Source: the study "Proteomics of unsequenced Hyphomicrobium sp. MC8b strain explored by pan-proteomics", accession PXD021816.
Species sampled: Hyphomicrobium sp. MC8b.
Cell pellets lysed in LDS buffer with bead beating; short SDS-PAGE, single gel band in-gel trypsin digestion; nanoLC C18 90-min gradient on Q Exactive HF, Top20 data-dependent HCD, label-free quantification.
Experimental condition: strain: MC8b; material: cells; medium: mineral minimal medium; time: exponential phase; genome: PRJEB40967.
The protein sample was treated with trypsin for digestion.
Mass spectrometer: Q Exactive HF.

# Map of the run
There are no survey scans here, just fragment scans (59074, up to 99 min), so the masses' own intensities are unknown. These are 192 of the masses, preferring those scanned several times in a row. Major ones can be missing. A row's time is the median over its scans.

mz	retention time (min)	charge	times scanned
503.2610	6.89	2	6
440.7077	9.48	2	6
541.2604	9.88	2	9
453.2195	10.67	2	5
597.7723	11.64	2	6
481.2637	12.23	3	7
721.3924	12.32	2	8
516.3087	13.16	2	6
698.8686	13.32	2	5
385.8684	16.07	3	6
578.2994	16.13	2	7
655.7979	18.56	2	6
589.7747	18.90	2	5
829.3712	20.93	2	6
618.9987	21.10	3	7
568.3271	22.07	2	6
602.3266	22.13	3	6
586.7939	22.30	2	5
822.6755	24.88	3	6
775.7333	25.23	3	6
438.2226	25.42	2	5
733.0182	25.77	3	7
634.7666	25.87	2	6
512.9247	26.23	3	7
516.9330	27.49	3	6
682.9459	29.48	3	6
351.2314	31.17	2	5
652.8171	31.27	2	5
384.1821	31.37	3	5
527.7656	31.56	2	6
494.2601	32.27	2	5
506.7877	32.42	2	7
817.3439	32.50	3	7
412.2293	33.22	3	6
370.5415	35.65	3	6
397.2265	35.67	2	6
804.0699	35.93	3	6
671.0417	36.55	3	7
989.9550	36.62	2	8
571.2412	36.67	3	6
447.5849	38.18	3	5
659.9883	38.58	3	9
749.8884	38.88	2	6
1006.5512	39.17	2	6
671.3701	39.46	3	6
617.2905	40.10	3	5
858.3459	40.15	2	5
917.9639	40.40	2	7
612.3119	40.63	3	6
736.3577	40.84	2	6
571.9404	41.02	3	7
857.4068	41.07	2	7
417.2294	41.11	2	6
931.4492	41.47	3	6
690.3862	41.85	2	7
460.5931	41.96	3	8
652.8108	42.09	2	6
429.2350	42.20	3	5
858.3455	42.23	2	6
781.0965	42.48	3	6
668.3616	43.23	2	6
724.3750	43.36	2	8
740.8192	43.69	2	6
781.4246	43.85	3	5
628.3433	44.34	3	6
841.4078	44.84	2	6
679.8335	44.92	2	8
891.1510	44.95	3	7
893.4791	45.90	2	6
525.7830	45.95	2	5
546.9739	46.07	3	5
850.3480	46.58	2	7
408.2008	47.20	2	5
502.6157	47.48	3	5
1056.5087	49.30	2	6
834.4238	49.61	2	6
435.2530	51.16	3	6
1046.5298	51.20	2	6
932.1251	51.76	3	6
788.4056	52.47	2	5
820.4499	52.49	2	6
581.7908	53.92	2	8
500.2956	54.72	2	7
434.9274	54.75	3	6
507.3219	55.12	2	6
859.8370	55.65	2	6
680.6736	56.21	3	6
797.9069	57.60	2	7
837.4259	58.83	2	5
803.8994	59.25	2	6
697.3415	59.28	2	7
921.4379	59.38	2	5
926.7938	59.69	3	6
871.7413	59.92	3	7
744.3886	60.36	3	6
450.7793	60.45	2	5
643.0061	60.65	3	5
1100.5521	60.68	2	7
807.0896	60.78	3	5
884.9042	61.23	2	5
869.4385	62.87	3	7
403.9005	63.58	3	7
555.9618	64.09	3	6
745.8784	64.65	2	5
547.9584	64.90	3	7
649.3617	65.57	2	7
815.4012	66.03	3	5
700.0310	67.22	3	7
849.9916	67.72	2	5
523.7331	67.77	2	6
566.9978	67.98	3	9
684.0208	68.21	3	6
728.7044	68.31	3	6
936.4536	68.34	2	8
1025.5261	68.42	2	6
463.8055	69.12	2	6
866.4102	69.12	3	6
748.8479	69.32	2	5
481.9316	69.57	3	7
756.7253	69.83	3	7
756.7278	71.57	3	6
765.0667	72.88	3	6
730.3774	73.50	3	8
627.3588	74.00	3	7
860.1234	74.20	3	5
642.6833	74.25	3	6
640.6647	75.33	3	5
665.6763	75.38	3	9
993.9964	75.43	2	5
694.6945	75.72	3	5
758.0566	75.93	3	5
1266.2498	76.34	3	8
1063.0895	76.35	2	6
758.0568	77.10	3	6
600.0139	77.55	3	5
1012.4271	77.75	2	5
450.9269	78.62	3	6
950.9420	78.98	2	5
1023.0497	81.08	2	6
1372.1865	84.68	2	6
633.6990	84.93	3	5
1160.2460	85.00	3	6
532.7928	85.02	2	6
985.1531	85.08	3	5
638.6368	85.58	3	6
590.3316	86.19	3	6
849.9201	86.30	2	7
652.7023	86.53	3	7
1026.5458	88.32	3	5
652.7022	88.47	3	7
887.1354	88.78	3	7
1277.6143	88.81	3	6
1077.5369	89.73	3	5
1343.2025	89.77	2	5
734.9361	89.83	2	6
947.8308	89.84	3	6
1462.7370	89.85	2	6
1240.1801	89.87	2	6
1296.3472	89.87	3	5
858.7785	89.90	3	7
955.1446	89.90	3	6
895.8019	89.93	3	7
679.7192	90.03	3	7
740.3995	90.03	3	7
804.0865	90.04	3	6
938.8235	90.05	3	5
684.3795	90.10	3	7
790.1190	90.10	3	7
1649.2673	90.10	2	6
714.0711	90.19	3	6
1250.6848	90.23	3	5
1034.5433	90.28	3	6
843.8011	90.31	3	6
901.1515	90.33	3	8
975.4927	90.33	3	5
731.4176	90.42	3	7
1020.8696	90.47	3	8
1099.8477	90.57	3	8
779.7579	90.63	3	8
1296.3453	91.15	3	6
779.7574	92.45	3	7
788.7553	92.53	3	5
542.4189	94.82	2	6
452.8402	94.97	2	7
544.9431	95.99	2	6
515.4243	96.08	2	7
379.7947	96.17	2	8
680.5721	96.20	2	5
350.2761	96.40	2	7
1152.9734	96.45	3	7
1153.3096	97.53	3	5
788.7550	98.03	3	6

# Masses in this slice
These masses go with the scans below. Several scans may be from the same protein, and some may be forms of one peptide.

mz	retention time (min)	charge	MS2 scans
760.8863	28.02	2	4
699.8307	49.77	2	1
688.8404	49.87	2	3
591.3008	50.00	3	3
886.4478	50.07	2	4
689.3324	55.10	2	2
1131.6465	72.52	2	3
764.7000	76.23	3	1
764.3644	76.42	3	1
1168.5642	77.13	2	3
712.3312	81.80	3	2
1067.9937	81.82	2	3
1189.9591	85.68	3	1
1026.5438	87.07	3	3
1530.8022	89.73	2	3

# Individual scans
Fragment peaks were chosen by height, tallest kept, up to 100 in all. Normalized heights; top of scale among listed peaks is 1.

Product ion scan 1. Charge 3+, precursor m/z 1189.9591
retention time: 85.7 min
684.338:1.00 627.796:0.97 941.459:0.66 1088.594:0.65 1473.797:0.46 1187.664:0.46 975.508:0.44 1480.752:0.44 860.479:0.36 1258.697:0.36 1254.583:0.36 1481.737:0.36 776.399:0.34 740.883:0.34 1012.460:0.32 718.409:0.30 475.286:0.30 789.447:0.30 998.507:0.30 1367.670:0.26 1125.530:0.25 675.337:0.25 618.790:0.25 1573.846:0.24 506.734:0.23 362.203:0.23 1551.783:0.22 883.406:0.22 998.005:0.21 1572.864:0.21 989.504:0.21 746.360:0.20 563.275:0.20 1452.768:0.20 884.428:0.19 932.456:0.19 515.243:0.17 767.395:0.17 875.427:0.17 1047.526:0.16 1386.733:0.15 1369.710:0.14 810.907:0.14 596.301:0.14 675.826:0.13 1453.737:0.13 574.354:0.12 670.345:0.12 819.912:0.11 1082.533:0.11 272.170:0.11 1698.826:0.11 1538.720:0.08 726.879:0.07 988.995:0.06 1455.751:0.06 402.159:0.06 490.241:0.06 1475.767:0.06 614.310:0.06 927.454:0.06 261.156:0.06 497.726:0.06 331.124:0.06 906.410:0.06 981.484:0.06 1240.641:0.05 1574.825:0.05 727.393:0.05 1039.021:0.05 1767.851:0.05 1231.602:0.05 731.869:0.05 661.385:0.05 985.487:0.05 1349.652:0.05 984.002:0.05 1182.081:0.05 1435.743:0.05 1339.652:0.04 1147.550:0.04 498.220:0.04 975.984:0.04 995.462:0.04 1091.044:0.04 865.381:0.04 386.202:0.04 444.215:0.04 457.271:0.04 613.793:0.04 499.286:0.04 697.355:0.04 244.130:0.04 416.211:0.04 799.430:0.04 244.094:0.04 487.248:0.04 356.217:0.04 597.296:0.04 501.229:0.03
Fragment annotation:
* 261.156 = y2
* 362.203 = y3
* 475.286 = y4
* 574.354 = y5
* 661.385 = y6
* 718.409 = y7
* 789.447 = y8
* 860.479 = y9
* 975.508 = y10
* 1088.594 = y11
* 1187.664 = y12
* 1258.697 = y13
* 1473.797 = y15
* 1572.864 = y16
* 490.241 = b4
* 746.360 = b6
* 883.406 = b7
* 1012.460 = b8
* 506.734 = b8 2+
* 1125.530 = b9
* 563.275 = b9 2+
* 1254.583 = b10
* 627.796 = b10 2+
* 1367.670 = b11
* 684.338 = b11 2+
* 1480.752 = b12
* 740.883 = b12 2+
* 1551.783 = b13
* 776.399 = b13 2+
* 819.912 = b14 2+
* 1767.851 = b15
* 884.428 = b15 2+
* 941.459 = b16 2+
* 998.005 = b17 2+
* 1047.526 = b18 2+
* 1091.044 = b19 2+
* 1453.737 = b27 2+
* 244.130 = y2-NH3
* 457.271 = y4-H2O
* 1369.710 = y14-NH3
* 497.726 = b8-H2O 2+
* 498.220 = b8-NH3 2+
* 618.790 = b10-H2O 2+
* 1349.652 = b11-H2O
* 675.337 = b11-H2O 2+
* 675.826 = b11-NH3 2+
* 731.869 = b12-H2O 2+
* 767.395 = b13-H2O 2+
* 810.907 = b14-H2O 2+
* 875.427 = b15-H2O 2+
* 932.456 = b16-H2O 2+
* 988.995 = b17-H2O 2+
* 1039.021 = b18-NH3 2+
* 1082.533 = b19-NH3 2+
* 1182.081 = b21-NH3 2+
* 1231.602 = b22-NH3 2+
* 244.094 = int EN
* 331.124 = int SEN
* 356.217 = int IEL
* 386.202 = int VSQA
* 402.159 = int ASEN
* 989.504 = b17-H2O 2+ 13C
* 998.507 = b17 2+ 13C
Proposed sequence: EFGRQQHEIELIASENIVSQAVLDAAGSVLTNK at M+1
How sure: 0.99
From: Serine hydroxymethyltransferase (glyA, N0BCL8, Hyphomicrobium denitrificans)

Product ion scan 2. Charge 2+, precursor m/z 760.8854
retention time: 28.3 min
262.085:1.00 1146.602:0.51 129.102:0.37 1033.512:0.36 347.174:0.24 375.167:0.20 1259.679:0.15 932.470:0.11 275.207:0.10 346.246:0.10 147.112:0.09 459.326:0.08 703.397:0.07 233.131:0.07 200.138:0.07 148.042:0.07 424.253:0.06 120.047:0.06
Fragment annotation:
* 147.112 = y1
* 275.207 = y2
* 346.246 = y3
* 459.326 = y4
* 703.397 = y6
* 932.470 = y8
* 1033.512 = y9
* 1146.602 = y10
* 1259.679 = y11
* 262.085 = b3
* 375.167 = b4
* 129.102 = y1-H2O
* 424.253 = b5-CH4SO
* 347.174 = a4
* 200.138 = int AK
Proposed sequence: GGM[Oxidation]ILTNDEDIAKK
How sure: 0.99
From: a variant or close relative of Serine hydroxymethyltransferase (glyA, N0BCL8, Hyphomicrobium denitrificans)

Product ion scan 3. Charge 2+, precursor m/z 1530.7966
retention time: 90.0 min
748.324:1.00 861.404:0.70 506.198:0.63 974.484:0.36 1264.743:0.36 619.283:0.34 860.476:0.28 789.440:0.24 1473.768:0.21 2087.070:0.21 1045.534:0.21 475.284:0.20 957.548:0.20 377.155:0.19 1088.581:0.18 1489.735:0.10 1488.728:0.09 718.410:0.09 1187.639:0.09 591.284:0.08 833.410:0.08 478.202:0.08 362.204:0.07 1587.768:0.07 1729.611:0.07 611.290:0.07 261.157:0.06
Fragment annotation:
* 261.157 = y2
* 362.204 = y3
* 475.284 = y4
* 718.410 = y7
* 789.440 = y8
* 860.476 = y9
* 1088.581 = y11
* 1187.639 = y12
* 1473.768 = y15
* 2087.070 = y21
* 377.155 = b3
* 506.198 = b4
* 619.283 = b5
* 748.324 = b6
* 861.404 = b7
* 974.484 = b8
* 1045.534 = b9
* 1488.728 = b13
* 1587.768 = b14
* 478.202 = a4
* 591.284 = a5
* 833.410 = a7
* 1489.735 = b13 13C
Proposed sequence: [Gln->pyro-Glu]-QQHEIELIASENIVSQAVLDAAGSVLTNK
How sure: 0.99
From: Serine hydroxymethyltransferase (glyA, N0BCL8, Hyphomicrobium denitrificans)

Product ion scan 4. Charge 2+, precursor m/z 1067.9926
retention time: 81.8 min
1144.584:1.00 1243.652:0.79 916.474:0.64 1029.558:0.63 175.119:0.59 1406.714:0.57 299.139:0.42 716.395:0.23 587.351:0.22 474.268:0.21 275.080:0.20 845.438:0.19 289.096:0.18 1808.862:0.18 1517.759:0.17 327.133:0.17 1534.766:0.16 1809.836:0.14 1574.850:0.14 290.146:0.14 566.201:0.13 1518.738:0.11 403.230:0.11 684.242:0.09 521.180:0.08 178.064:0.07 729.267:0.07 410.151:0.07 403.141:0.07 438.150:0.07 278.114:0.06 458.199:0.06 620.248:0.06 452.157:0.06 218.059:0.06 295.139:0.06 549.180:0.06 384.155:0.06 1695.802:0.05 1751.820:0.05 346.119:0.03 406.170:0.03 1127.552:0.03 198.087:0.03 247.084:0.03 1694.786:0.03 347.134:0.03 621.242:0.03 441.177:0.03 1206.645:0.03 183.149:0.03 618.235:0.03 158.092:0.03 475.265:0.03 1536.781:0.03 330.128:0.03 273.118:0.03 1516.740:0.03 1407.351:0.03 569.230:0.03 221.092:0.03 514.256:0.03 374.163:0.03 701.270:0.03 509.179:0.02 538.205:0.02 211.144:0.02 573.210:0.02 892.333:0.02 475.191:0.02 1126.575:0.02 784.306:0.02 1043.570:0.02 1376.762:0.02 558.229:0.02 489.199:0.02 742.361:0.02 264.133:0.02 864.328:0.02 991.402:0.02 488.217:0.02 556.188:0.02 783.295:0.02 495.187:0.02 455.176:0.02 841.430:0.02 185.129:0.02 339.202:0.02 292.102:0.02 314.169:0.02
Fragment annotation:
* 175.119 = y1
* 290.146 = y2
* 403.230 = y3
* 474.268 = y4
* 587.351 = y5
* 716.395 = y6
* 845.438 = y7
* 916.474 = y8
* 1029.558 = y9
* 1144.584 = y10
* 1243.652 = y11
* 1406.714 = y12
* 1534.766 = y13
* 1751.820 = y15
* 1808.862 = y16
* 327.133 = b2
* 384.155 = b3
* 441.177 = b4
* 729.267 = b6
* 892.333 = b7
* 991.402 = b8
* 158.092 = y1-NH3
* 273.118 = y2-NH3
* 1126.575 = y10-H2O
* 1127.552 = y10-NH3
* 1517.759 = y13-NH3
* 299.139 = a2
* 701.270 = a6
* 864.328 = a7
* 185.129 = int IA
* 218.059 = int GC[Carbamidomethyl]
* 221.092 = int YG
* 275.080 = int GGC[Carbamidomethyl]
* 278.114 = int YGG
* 289.096 = int C[Carbamidomethyl]Q
* 314.169 = int IAE
* 330.128 = int AEQ[Deamidated]
* 346.119 = int GC[Carbamidomethyl]Q
* 403.141 = int GGC[Carbamidomethyl]Q
* 452.157 = int C[Carbamidomethyl]QY
* 509.179 = int GC[Carbamidomethyl]QY
Proposed sequence: YYGGC[Carbamidomethyl]QYVDIAEQ[Deamidated]LAIDR
How sure: 0.99
From: a variant or close relative of Serine hydroxymethyltransferase (glyA, N0BCL8, Hyphomicrobium denitrificans)

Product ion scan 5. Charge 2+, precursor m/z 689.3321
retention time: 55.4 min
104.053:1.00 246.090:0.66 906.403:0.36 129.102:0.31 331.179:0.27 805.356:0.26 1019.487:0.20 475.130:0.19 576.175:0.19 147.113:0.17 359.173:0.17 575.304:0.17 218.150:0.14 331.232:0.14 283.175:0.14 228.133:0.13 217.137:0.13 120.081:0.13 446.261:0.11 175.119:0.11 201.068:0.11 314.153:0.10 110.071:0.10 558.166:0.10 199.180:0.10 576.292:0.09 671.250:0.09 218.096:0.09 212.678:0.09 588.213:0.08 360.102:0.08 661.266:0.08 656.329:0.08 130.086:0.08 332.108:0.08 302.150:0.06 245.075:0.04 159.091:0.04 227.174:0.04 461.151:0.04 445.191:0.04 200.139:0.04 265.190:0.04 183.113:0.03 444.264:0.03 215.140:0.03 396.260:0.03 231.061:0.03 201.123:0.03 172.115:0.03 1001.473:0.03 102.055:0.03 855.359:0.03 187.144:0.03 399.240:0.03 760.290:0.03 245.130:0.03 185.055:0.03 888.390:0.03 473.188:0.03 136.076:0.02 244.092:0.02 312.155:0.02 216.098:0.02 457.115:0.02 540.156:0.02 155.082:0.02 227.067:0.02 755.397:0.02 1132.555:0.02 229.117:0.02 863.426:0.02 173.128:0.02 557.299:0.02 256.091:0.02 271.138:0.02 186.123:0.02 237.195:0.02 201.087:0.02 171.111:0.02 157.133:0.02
Fragment annotation:
* 147.113 = y1
* 218.150 = y2
* 331.232 = y3
* 446.261 = y4
* 575.304 = y5
* 805.356 = y7
* 906.403 = y8
* 1019.487 = y9
* 246.090 = b3
* 359.173 = b4
* 129.102 = y1-H2O
* 130.086 = y1-NH3
* 200.139 = y2-H2O
* 201.123 = y2-NH3
* 888.390 = y8-H2O
* 445.191 = y8-NH3 2+
* 1001.473 = y9-H2O
* 218.096 = a3
* 331.179 = a4
* 187.144 = int LT-CO
* 199.180 = int IL-CO
* 215.140 = int LT
* 217.137 = int MI-CO
* 227.067 = int DE-H2O
* 227.174 = int IL
* 229.117 = int DI
* 231.061 = int N[Deamidated]D
* 245.075 = int DE
* 245.130 = int MI
* 332.108 = int TN[Deamidated]D
* 360.102 = int N[Deamidated]DE
* 461.151 = int TN[Deamidated]DE
* 473.188 = int DEDI
* 475.130 = int N[Deamidated]DED
* 102.055 = Imm-E
* 104.053 = Imm-M
Proposed sequence: GGMILTN[Deamidated]DEDIAK
How sure: 0.98
From: a variant or close relative of Serine hydroxymethyltransferase (glyA, N0BCL8, Hyphomicrobium denitrificans)

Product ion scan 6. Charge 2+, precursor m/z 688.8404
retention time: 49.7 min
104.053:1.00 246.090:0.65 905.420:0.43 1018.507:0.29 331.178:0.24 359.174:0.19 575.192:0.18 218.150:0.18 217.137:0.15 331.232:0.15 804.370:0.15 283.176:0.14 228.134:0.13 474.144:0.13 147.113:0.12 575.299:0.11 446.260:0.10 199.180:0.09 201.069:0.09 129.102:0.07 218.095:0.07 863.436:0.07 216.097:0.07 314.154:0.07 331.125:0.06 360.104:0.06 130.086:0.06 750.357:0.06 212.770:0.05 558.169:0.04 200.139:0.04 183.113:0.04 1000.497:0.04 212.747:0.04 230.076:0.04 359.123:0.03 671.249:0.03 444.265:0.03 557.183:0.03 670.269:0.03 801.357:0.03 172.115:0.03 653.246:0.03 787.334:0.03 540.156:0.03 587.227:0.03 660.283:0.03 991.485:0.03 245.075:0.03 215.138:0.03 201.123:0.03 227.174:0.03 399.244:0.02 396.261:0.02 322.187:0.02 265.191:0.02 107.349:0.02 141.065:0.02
Relative to scan 5, this peptide measures about 0.98 Da lighter. Shared peaks include scan 5's b3, b4, y1, y2, y3, y4 and y5. Shifted by that mass: scan 5's y7 to 804.370, y8 to 905.420, y9 to 1018.507.
Fragment annotation:
* 147.113 = y1
* 218.150 = y2
* 331.232 = y3
* 446.260 = y4
* 575.299 = y5
* 804.370 = y7
* 905.420 = y8
* 1018.507 = y9
* 246.090 = b3
* 359.174 = b4
* 129.102 = y1-H2O
* 130.086 = y1-NH3
* 200.139 = y2-H2O
* 201.123 = y2-NH3
* 1000.497 = y9-H2O
* 218.095 = a3
* 331.178 = a4
* 199.180 = int IL-CO
* 215.138 = int LT
* 216.097 = int TN
* 227.174 = int IL
* 230.076 = int ND
* 245.075 = int DE
* 331.125 = int TND
* 360.104 = int DED
* 474.144 = int NDED
* 104.053 = Imm-M
Proposed sequence: GGMILTNDEDIAK
How sure: 0.99
From: a variant or close relative of Serine hydroxymethyltransferase (glyA, N0BCL8, Hyphomicrobium denitrificans)

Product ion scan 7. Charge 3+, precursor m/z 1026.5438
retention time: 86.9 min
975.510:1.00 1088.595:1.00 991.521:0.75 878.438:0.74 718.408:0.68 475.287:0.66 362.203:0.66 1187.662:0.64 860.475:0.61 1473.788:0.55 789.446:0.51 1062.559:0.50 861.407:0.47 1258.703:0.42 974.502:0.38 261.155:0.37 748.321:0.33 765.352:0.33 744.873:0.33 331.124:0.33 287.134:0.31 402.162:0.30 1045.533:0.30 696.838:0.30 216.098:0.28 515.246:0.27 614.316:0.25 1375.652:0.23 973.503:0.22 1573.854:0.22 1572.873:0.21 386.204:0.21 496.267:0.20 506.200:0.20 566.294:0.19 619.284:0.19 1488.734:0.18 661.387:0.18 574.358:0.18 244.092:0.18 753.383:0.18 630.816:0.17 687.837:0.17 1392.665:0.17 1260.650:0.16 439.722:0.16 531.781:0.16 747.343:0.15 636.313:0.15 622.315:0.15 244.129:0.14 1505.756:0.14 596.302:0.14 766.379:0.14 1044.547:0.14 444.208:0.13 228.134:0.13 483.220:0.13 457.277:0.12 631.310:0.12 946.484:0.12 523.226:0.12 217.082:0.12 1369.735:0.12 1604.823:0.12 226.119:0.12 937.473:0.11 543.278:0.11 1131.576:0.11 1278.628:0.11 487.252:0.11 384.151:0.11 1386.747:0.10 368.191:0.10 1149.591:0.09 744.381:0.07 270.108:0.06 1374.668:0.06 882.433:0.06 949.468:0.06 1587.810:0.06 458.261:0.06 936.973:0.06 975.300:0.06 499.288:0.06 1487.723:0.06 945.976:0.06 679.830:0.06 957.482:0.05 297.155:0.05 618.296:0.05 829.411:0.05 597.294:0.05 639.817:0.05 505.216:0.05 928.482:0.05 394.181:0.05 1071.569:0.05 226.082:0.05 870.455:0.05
Relative to scan 3, the neutral mass is about 17.03 Da heavier. Recurring here: that scan's y3, y4, y7, y8, y9, y11, y12 and y15. Moved by the same mass: that scan's b3 to 394.181, b4 to 523.226, b5 to 636.313, b6 to 765.352, b7 to 878.438.
Fragment annotation:
* 261.155 = y2
* 362.203 = y3
* 475.287 = y4
* 574.358 = y5
* 661.387 = y6
* 718.408 = y7
* 789.446 = y8
* 860.475 = y9
* 975.510 = y10
* 1088.595 = y11
* 1187.662 = y12
* 1258.703 = y13
* 1386.747 = y14
* 1473.788 = y15
* 1572.873 = y16
* 394.181 = b3
* 523.226 = b4
* 636.313 = b5
* 765.352 = b6
* 878.438 = b7
* 439.722 = b7 2+
* 991.521 = b8
* 496.267 = b8 2+
* 1062.559 = b9
* 531.781 = b9 2+
* 1149.591 = b10
* 1278.628 = b11
* 639.817 = b11 2+
* 1392.665 = b12
* 696.838 = b12 2+
* 1505.756 = b13
* 753.383 = b13 2+
* 1604.823 = b14
* 945.976 = b17 2+
* 244.129 = y2-NH3
* 457.277 = y4-H2O
* 458.261 = y4-NH3
* 1071.569 = y11-NH3
* 1369.735 = y14-NH3
* 505.216 = b4-H2O
* 506.200 = b4-NH3
* 618.296 = b5-H2O
* 619.284 = b5-NH3
* 747.343 = b6-H2O
* 748.321 = b6-NH3
* 861.407 = b7-NH3
* 973.503 = b8-H2O
* 974.502 = b8-NH3
* 1044.547 = b9-H2O
* 1045.533 = b9-NH3
* 1131.576 = b10-H2O
* 566.294 = b10-H2O 2+
* 630.816 = b11-H2O 2+
* 631.310 = b11-NH3 2+
* 1374.668 = b12-H2O
* 1375.652 = b12-NH3
* 687.837 = b12-H2O 2+
* 1488.734 = b13-NH3
* 744.381 = b13-H2O 2+
* 744.873 = b13-NH3 2+
* 1587.810 = b14-NH3
* 936.973 = b17-H2O 2+
* 937.473 = b17-NH3 2+
* 216.098 = int SQ
* 217.082 = int SE
* 226.082 = int EN-H2O
* 228.134 = int NI
* 244.092 = int EN
* 287.134 = int SQA
* 331.124 = int SEN
* 386.204 = int VSQA
* 402.162 = int ASEN
* 444.208 = int SENI
* 946.484 = b17 2+ 13C
Proposed sequence: QQHEIELIASENIVSQAVLDAAGSVLTNK
How sure: 0.99
From: Serine hydroxymethyltransferase (glyA, N0BCL8, Hyphomicrobium denitrificans)

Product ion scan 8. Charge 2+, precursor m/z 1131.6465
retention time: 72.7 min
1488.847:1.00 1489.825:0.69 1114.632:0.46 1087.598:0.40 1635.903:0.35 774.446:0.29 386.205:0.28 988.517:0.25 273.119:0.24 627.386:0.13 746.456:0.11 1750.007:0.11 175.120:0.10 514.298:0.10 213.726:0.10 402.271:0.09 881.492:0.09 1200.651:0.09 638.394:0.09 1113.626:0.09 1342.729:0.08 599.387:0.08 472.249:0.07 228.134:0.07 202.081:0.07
Fragment annotation:
* 402.271 = y4
* 638.394 = y6
* 1488.847 = y15
* 1635.903 = y16
* 514.298 = b5
* 627.386 = b6
* 774.446 = b7
* 881.492 = b17 2+
* 599.387 = a6
* 746.456 = a7
* 273.119 = int NSA
* 386.205 = int INSA
Proposed sequence: KINSAIFPGIQGGPLMHVIAAK
How sure: 0.85
From: Serine hydroxymethyltransferase (glyA, N0BCL8, Hyphomicrobium denitrificans)

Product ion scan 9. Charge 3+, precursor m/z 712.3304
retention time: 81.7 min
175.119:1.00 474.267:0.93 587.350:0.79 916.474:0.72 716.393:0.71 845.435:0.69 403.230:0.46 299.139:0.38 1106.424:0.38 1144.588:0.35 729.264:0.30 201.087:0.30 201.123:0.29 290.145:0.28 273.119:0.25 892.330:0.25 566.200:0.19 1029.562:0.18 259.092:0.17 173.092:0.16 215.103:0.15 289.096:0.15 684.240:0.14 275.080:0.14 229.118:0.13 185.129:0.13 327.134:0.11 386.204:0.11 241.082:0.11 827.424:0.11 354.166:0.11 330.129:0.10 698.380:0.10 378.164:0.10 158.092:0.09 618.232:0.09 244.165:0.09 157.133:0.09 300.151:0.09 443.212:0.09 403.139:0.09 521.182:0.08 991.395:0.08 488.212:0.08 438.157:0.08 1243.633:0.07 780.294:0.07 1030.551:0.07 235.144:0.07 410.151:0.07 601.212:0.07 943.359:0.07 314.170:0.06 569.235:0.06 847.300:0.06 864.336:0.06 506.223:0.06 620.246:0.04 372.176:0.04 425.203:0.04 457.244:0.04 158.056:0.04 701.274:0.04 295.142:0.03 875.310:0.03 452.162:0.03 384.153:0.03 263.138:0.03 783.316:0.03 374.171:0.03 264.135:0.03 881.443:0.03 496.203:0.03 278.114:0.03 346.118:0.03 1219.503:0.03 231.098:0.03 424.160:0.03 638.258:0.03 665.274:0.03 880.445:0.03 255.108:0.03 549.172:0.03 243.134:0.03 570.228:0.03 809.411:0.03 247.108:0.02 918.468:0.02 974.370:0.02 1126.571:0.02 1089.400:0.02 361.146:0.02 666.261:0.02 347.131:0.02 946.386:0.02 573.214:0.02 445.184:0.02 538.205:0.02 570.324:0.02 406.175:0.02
Same neutral mass as scan 4, at another charge and at about the same time. The peaks in common include that scan's y3, y4, y5, y6, y7, y8, y9 and y10.
Fragment annotation:
* 175.119 = y1
* 290.145 = y2
* 403.230 = y3
* 474.267 = y4
* 587.350 = y5
* 716.393 = y6
* 845.435 = y7
* 916.474 = y8
* 1029.562 = y9
* 1144.588 = y10
* 327.134 = b2
* 384.153 = b3
* 601.212 = b5
* 729.264 = b6
* 892.330 = b7
* 991.395 = b8
* 1106.424 = b9
* 1219.503 = b10
* 158.092 = y1-NH3
* 273.119 = y2-NH3
* 386.204 = y3-NH3
* 457.244 = y4-NH3
* 570.324 = y5-NH3
* 698.380 = y6-H2O
* 827.424 = y7-H2O
* 1126.571 = y10-H2O
* 875.310 = b7-NH3
* 974.370 = b8-NH3
* 1089.400 = b9-NH3
* 299.139 = a2
* 573.214 = a5
* 701.274 = a6
* 864.336 = a7
* 157.133 = int IA-CO
* 173.092 = int AE-CO
* 185.129 = int IA
* 201.087 = int AE
* 201.123 = int DI-CO
* 215.103 = int VD
* 229.118 = int DI
* 231.098 = int EQ[Deamidated]-CO
* 235.144 = int YV-CO
* 241.082 = int EQ[Deamidated]-H2O
* 243.134 = int Q[Deamidated]L
* 259.092 = int EQ[Deamidated]
* 263.138 = int YV
* 275.080 = int GGC[Carbamidomethyl]
* 278.114 = int YGG
* 289.096 = int C[Carbamidomethyl]Q
* 314.170 = int IAE
* 330.129 = int AEQ[Deamidated]
* 346.118 = int GC[Carbamidomethyl]Q
* 354.166 = int EQ[Deamidated]L-H2O
* 372.176 = int EQ[Deamidated]L
* 378.164 = int YVD
* 403.139 = int GGC[Carbamidomethyl]Q
* 443.212 = int IAEQ[Deamidated]
* 452.162 = int C[Carbamidomethyl]QY
* 506.223 = int QYVD
Proposed sequence: YYGGC[Carbamidomethyl]QYVDIAEQ[Deamidated]LAIDR
How sure: 0.99
From: a variant or close relative of Serine hydroxymethyltransferase (glyA, N0BCL8, Hyphomicrobium denitrificans)

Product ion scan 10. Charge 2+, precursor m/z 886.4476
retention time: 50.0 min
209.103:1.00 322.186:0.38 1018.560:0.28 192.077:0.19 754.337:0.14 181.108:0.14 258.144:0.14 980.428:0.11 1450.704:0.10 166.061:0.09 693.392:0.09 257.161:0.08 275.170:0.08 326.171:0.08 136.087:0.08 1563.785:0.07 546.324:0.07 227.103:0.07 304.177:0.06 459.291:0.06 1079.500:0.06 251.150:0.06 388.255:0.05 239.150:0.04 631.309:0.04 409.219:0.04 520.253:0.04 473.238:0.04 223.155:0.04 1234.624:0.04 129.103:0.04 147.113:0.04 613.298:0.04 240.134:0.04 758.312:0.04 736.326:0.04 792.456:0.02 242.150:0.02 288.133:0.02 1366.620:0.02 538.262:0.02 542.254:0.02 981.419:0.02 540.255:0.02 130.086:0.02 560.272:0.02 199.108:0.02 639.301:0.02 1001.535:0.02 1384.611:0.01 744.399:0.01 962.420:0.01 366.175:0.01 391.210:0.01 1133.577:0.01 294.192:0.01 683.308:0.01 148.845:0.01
Fragment annotation:
* 147.113 = y1
* 275.170 = y2
* 388.255 = y3
* 459.291 = y4
* 546.324 = y5
* 693.392 = y6
* 1563.785 = y14
* 209.103 = b2
* 1079.500 = b10
* 540.255 = b10 2+
* 129.103 = y1-H2O
* 130.086 = y1-NH3
* 257.161 = y2-H2O
* 258.144 = y2-NH3
* 1366.620 = b13-H2O
* 181.108 = a2
* 199.108 = int PE-CO
* 227.103 = int PE
* 242.150 = int IQ
Proposed sequence: AHVSETDPEIFSAIQK
How sure: 0.90
From: Serine hydroxymethyltransferase (glyA, N0BCL8, Hyphomicrobium denitrificans)

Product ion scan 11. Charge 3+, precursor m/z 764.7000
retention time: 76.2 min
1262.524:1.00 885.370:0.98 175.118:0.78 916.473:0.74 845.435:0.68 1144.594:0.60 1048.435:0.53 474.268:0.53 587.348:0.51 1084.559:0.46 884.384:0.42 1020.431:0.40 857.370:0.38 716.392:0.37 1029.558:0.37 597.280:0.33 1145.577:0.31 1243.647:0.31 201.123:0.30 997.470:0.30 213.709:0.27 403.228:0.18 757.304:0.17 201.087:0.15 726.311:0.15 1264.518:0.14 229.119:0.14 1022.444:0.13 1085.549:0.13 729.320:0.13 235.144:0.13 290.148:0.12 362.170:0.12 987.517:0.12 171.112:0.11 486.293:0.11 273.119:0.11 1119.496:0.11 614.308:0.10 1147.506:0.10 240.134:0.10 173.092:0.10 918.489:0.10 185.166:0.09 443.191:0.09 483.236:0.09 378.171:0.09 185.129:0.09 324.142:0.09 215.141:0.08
Fragment annotation:
* 175.118 = y1
* 290.148 = y2
* 403.228 = y3
* 474.268 = y4
* 587.348 = y5
* 716.392 = y6
* 845.435 = y7
* 916.473 = y8
* 1029.558 = y9
* 1144.594 = y10
* 1243.647 = y11
* 483.236 = b3
* 597.280 = b5
* 757.304 = b6
* 885.370 = b7
* 443.191 = b7 2+
* 1048.435 = b8
* 1147.506 = b9
* 1262.524 = b10
* 273.119 = y2-NH3
* 857.370 = a7
* 1020.431 = a8
* 173.092 = int AE-CO
* 185.129 = int IA
* 201.087 = int AE
* 201.123 = int DI-CO
* 229.119 = int DI
Proposed sequence: RYYGGC[Carbamidomethyl]QYVDIAEQ[Deamidated]LAIDR at M+1
How sure: 0.90
From: a variant or close relative of Serine hydroxymethyltransferase (glyA, N0BCL8, Hyphomicrobium denitrificans)

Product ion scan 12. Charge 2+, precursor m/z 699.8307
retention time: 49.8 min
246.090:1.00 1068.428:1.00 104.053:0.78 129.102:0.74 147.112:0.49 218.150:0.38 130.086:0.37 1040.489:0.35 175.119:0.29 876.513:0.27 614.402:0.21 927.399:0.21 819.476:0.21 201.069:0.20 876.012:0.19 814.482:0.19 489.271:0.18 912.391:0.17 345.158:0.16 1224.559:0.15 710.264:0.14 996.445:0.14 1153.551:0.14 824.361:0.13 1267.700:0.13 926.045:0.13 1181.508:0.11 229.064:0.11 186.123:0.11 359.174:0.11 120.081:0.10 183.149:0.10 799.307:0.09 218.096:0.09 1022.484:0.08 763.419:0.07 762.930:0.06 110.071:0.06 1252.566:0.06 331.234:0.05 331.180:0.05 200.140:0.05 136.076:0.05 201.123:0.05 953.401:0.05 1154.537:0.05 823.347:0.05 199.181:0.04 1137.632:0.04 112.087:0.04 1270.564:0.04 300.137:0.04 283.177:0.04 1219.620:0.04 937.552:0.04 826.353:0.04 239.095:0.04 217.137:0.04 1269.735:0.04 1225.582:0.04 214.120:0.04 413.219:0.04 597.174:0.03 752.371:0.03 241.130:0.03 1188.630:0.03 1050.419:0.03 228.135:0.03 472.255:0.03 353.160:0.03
Relative to scan 6, this peptide measures about 21.98 Da heavier. Shared peaks include that scan's b3, b4, y1, y2 and y3. Moved by the same mass: that scan's y7 to 826.353, y8 to 927.399, y9 to 1040.489.
Fragment annotation:
* 147.112 = y1
* 218.150 = y2
* 331.234 = y3
* 826.353 = y7
* 927.399 = y8
* 1040.489 = y9
* 246.090 = b3
* 359.174 = b4
* 472.255 = b5
* 824.361 = b8
* 953.401 = b9
* 1068.428 = b10
* 1181.508 = b11
* 129.102 = y1-H2O
* 130.086 = y1-NH3
* 200.140 = y2-H2O
* 201.123 = y2-NH3
* 1022.484 = y9-H2O
* 1050.419 = b10-H2O
* 218.096 = a3
* 331.180 = a4
* 104.053 = Imm-M
Proposed sequence: GGMILTNDEDIAK with a sodium ion in place of a proton (+21.982 Da) (unlocalised)
How sure: 0.90
From: a variant or close relative of Serine hydroxymethyltransferase (glyA, N0BCL8, Hyphomicrobium denitrificans)

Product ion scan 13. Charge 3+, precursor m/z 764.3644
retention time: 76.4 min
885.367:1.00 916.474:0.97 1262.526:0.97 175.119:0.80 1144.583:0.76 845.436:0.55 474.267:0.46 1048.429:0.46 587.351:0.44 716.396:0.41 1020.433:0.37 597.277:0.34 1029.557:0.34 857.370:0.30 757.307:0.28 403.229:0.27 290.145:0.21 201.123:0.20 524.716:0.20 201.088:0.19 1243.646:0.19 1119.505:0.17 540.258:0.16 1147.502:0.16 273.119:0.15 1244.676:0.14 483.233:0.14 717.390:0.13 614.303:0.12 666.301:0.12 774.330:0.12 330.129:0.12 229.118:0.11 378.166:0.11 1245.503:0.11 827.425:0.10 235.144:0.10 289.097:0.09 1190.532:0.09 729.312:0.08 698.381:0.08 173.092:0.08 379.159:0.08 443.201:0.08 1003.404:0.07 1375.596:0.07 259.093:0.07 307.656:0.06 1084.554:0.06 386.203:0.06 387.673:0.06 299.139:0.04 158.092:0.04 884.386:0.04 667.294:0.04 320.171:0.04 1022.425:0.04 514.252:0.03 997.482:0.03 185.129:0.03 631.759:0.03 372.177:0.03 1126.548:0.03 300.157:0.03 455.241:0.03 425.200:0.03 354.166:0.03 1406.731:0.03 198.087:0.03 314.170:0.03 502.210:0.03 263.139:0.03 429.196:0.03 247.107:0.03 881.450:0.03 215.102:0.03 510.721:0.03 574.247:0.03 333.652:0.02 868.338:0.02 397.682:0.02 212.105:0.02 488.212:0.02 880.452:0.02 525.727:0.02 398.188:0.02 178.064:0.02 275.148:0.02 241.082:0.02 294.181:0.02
Relative to scan 4, this peptide measures about 156.10 Da heavier. Shared peaks include scan 4's y5, y6, y7, y8, y9, y10, y11 and y12. Shifted by that mass: scan 4's b2 to 483.233 (b3 here), b3 to 540.258 (b4 here), b4 to 597.277 (b5 here), b6 to 885.367 (b7 here), b7 to 1048.429 (b8 here).
Fragment annotation:
* 175.119 = y1
* 290.145 = y2
* 403.229 = y3
* 474.267 = y4
* 587.351 = y5
* 294.181 = y5 2+
* 716.396 = y6
* 845.436 = y7
* 916.474 = y8
* 1029.557 = y9
* 1144.583 = y10
* 1243.646 = y11
* 1406.731 = y12
* 320.171 = b2
* 483.233 = b3
* 540.258 = b4
* 597.277 = b5
* 299.139 = b5 2+
* 757.307 = b6
* 379.159 = b6 2+
* 885.367 = b7
* 1048.429 = b8
* 524.716 = b8 2+
* 1147.502 = b9
* 574.247 = b9 2+
* 1262.526 = b10
* 631.759 = b10 2+
* 1375.596 = b11
* 158.092 = y1-NH3
* 273.119 = y2-NH3
* 386.203 = y3-NH3
* 698.381 = y6-H2O
* 827.425 = y7-H2O
* 868.338 = b7-NH3
* 1245.503 = b10-NH3
* 455.241 = a3
* 729.312 = a6
* 857.370 = a7
* 1020.433 = a8
* 1119.505 = a9
* 173.092 = int AE-CO
* 185.129 = int IA
* 201.088 = int AE
* 201.123 = int DI-CO
* 215.102 = int VD
* 229.118 = int DI
* 235.144 = int YV-CO
* 241.082 = int EQ[Deamidated]-H2O
* 259.093 = int EQ[Deamidated]
* 263.139 = int YV
* 289.097 = int C[Carbamidomethyl]Q
* 300.157 = int DIA
* 314.170 = int IAE
* 330.129 = int AEQ[Deamidated]
* 354.166 = int EQ[Deamidated]L-H2O
* 372.177 = int EQ[Deamidated]L
* 378.166 = int YVD
* 429.196 = int DIAE
Proposed sequence: RYYGGC[Carbamidomethyl]QYVDIAEQ[Deamidated]LAIDR
How sure: 0.99
From: a variant or close relative of Serine hydroxymethyltransferase (glyA, N0BCL8, Hyphomicrobium denitrificans)

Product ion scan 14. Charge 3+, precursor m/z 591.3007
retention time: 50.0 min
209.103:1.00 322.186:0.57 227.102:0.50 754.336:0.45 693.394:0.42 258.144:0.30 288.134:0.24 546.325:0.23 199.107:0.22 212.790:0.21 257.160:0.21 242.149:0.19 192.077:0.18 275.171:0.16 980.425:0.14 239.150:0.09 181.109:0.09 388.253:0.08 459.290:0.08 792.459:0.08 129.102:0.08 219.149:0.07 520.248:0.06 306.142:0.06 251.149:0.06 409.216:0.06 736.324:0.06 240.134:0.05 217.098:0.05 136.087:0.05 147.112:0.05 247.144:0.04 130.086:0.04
The same neutral mass as scan 10, in a different charge state and at about the same time. The peaks in common include that scan's b2, y1, y2, y3, y4, y5 and y6.
Fragment annotation:
* 147.112 = y1
* 275.171 = y2
* 388.253 = y3
* 459.290 = y4
* 546.325 = y5
* 693.394 = y6
* 209.103 = b2
* 129.102 = y1-H2O
* 130.086 = y1-NH3
* 257.160 = y2-H2O
* 258.144 = y2-NH3
* 181.109 = a2
* 288.134 = int FSA-H2O
* 306.142 = int FSA
Proposed sequence: AHVSETDPEIFSAIQK
How sure: 0.90
From: Serine hydroxymethyltransferase (glyA, N0BCL8, Hyphomicrobium denitrificans)

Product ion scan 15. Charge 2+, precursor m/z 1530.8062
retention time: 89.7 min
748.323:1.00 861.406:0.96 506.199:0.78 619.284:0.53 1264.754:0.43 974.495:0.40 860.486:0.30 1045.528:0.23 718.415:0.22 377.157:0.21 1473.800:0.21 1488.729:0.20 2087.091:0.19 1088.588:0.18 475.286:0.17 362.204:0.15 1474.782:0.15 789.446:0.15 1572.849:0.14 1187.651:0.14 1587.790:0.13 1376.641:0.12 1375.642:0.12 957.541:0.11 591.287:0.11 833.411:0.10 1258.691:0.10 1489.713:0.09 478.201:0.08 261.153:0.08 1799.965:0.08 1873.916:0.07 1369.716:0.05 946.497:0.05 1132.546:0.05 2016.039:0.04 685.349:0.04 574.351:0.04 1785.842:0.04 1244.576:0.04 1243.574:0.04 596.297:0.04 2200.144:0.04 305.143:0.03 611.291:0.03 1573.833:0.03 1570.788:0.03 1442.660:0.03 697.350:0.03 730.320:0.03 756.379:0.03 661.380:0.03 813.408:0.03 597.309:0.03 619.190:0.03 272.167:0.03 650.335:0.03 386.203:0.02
Same precursor as scan 3 and at about the same time. Recurring here: that scan's y4, y7, y8, y9, y11, y12, y15 and y21.
Fragment annotation:
* 261.153 = y2
* 362.204 = y3
* 475.286 = y4
* 574.351 = y5
* 661.380 = y6
* 718.415 = y7
* 789.446 = y8
* 860.486 = y9
* 1088.588 = y11
* 1187.651 = y12
* 1258.691 = y13
* 1473.800 = y15
* 1572.849 = y16
* 1799.965 = y18
* 2016.039 = y20
* 2087.091 = y21
* 2200.144 = y22
* 377.157 = b3
* 506.199 = b4
* 619.284 = b5
* 748.323 = b6
* 861.406 = b7
* 974.495 = b8
* 1045.528 = b9
* 1132.546 = b10
* 1375.642 = b12
* 1488.729 = b13
* 1587.790 = b14
* 1873.916 = b17
* 1369.716 = y14-NH3
* 730.320 = b6-H2O
* 1243.574 = b11-H2O
* 1244.576 = b11-NH3
* 1570.788 = b14-NH3
* 1785.842 = b16-NH3
* 478.201 = a4
* 591.287 = a5
* 833.411 = a7
* 946.497 = a8
* 386.203 = int VSQA
* 1376.641 = b12 13C
Proposed sequence: [Gln->pyro-Glu]-QQHEIELIASENIVSQAVLDAAGSVLTNK
How sure: 0.90
From: Serine hydroxymethyltransferase (glyA, N0BCL8, Hyphomicrobium denitrificans)

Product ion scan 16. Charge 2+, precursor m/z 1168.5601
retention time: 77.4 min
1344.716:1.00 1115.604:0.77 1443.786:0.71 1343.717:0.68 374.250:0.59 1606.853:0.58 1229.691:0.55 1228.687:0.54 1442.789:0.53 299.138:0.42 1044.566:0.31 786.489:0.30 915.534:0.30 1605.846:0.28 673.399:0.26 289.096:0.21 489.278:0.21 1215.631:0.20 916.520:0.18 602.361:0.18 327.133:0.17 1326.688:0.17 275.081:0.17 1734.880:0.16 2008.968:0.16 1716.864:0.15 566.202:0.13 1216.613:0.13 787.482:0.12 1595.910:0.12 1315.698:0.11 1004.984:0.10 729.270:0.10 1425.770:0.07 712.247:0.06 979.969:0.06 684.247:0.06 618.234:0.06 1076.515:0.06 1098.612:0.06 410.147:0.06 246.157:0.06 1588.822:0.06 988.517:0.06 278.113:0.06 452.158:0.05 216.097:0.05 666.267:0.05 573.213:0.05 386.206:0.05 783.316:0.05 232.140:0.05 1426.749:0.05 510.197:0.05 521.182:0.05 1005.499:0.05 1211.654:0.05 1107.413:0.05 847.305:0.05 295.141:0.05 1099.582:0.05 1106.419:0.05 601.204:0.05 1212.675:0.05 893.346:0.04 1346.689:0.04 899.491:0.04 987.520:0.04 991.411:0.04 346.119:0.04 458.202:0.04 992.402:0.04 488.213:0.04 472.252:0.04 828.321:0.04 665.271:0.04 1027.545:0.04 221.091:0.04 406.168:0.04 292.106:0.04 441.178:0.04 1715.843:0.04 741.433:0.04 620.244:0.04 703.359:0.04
Fragment annotation:
* 374.250 = y3
* 489.278 = y4
* 602.361 = y5
* 673.399 = y6
* 786.489 = y7
* 915.534 = y8
* 1044.566 = y9
* 1115.604 = y10
* 1228.687 = y11
* 1343.717 = y12
* 1442.789 = y13
* 1605.846 = y14
* 327.133 = b2
* 441.178 = b4
* 601.204 = b5
* 729.270 = b6
* 1106.419 = b9
* 472.252 = y4-NH3
* 1027.545 = y9-NH3
* 1211.654 = y11-NH3
* 1326.688 = y12-NH3
* 1425.770 = y13-NH3
* 1588.822 = y14-NH3
* 1716.864 = y15-NH3
* 712.247 = b6-NH3
* 299.138 = a2
* 573.213 = a5
* 221.091 = int YG
* 275.081 = int GGC[Carbamidomethyl]
* 278.113 = int YGG
* 289.096 = int C[Carbamidomethyl]Q
* 346.119 = int GC[Carbamidomethyl]Q
* 452.158 = int C[Carbamidomethyl]QY
* 1107.413 = b9 13C
* 1229.691 = y11 13C
* 1344.716 = y12 13C
* 1443.786 = y13 13C
* 1606.853 = y14 13C
Proposed sequence: YYGGC[Carbamidomethyl]QYVDIAEQ[Deamidated]LAIDRAK at M+2
How sure: 0.90
From: a variant or close relative of Serine hydroxymethyltransferase (glyA, N0BCL8, Hyphomicrobium denitrificans)

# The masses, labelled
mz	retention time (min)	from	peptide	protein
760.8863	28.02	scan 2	GGM[Oxidation]ILTNDEDIAKK	a variant or close relative of glyA
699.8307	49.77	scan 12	GGMILTNDEDIAK plus a sodium ion in place of a proton (+21.982 Da), site not determined	a variant or close relative of glyA
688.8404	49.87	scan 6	GGMILTNDEDIAK	a variant or close relative of glyA
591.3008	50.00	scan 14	AHVSETDPEIFSAIQK	glyA
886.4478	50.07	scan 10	AHVSETDPEIFSAIQK	glyA
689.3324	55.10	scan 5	GGMILTN[Deamidated]DEDIAK	a variant or close relative of glyA
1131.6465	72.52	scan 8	KINSAIFPGIQGGPLMHVIAAK	glyA
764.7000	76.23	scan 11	RYYGGC[Carbamidomethyl]QYVDIAEQ[Deamidated]LAIDR at M+1	a variant or close relative of glyA
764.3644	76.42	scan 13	RYYGGC[Carbamidomethyl]QYVDIAEQ[Deamidated]LAIDR	a variant or close relative of glyA
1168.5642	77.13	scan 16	YYGGC[Carbamidomethyl]QYVDIAEQ[Deamidated]LAIDRAK at M+2	a variant or close relative of glyA
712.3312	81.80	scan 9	YYGGC[Carbamidomethyl]QYVDIAEQ[Deamidated]LAIDR	a variant or close relative of glyA
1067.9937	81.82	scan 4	YYGGC[Carbamidomethyl]QYVDIAEQ[Deamidated]LAIDR	a variant or close relative of glyA
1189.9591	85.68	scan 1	EFGRQQHEIELIASENIVSQAVLDAAGSVLTNK at M+1	glyA
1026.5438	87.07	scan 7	QQHEIELIASENIVSQAVLDAAGSVLTNK	glyA
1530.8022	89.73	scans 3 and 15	[Gln->pyro-Glu]-QQHEIELIASENIVSQAVLDAAGSVLTNK	glyA

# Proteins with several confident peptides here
- Scans 1, 2, 3, 4, 5, 6, 7, 8, 9, 10, 11, 12, 13, 14, 15 and 16: 9 peptides of Serine hydroxymethyltransferase (glyA, N0BCL8, Hyphomicrobium denitrificans) or of its close relatives.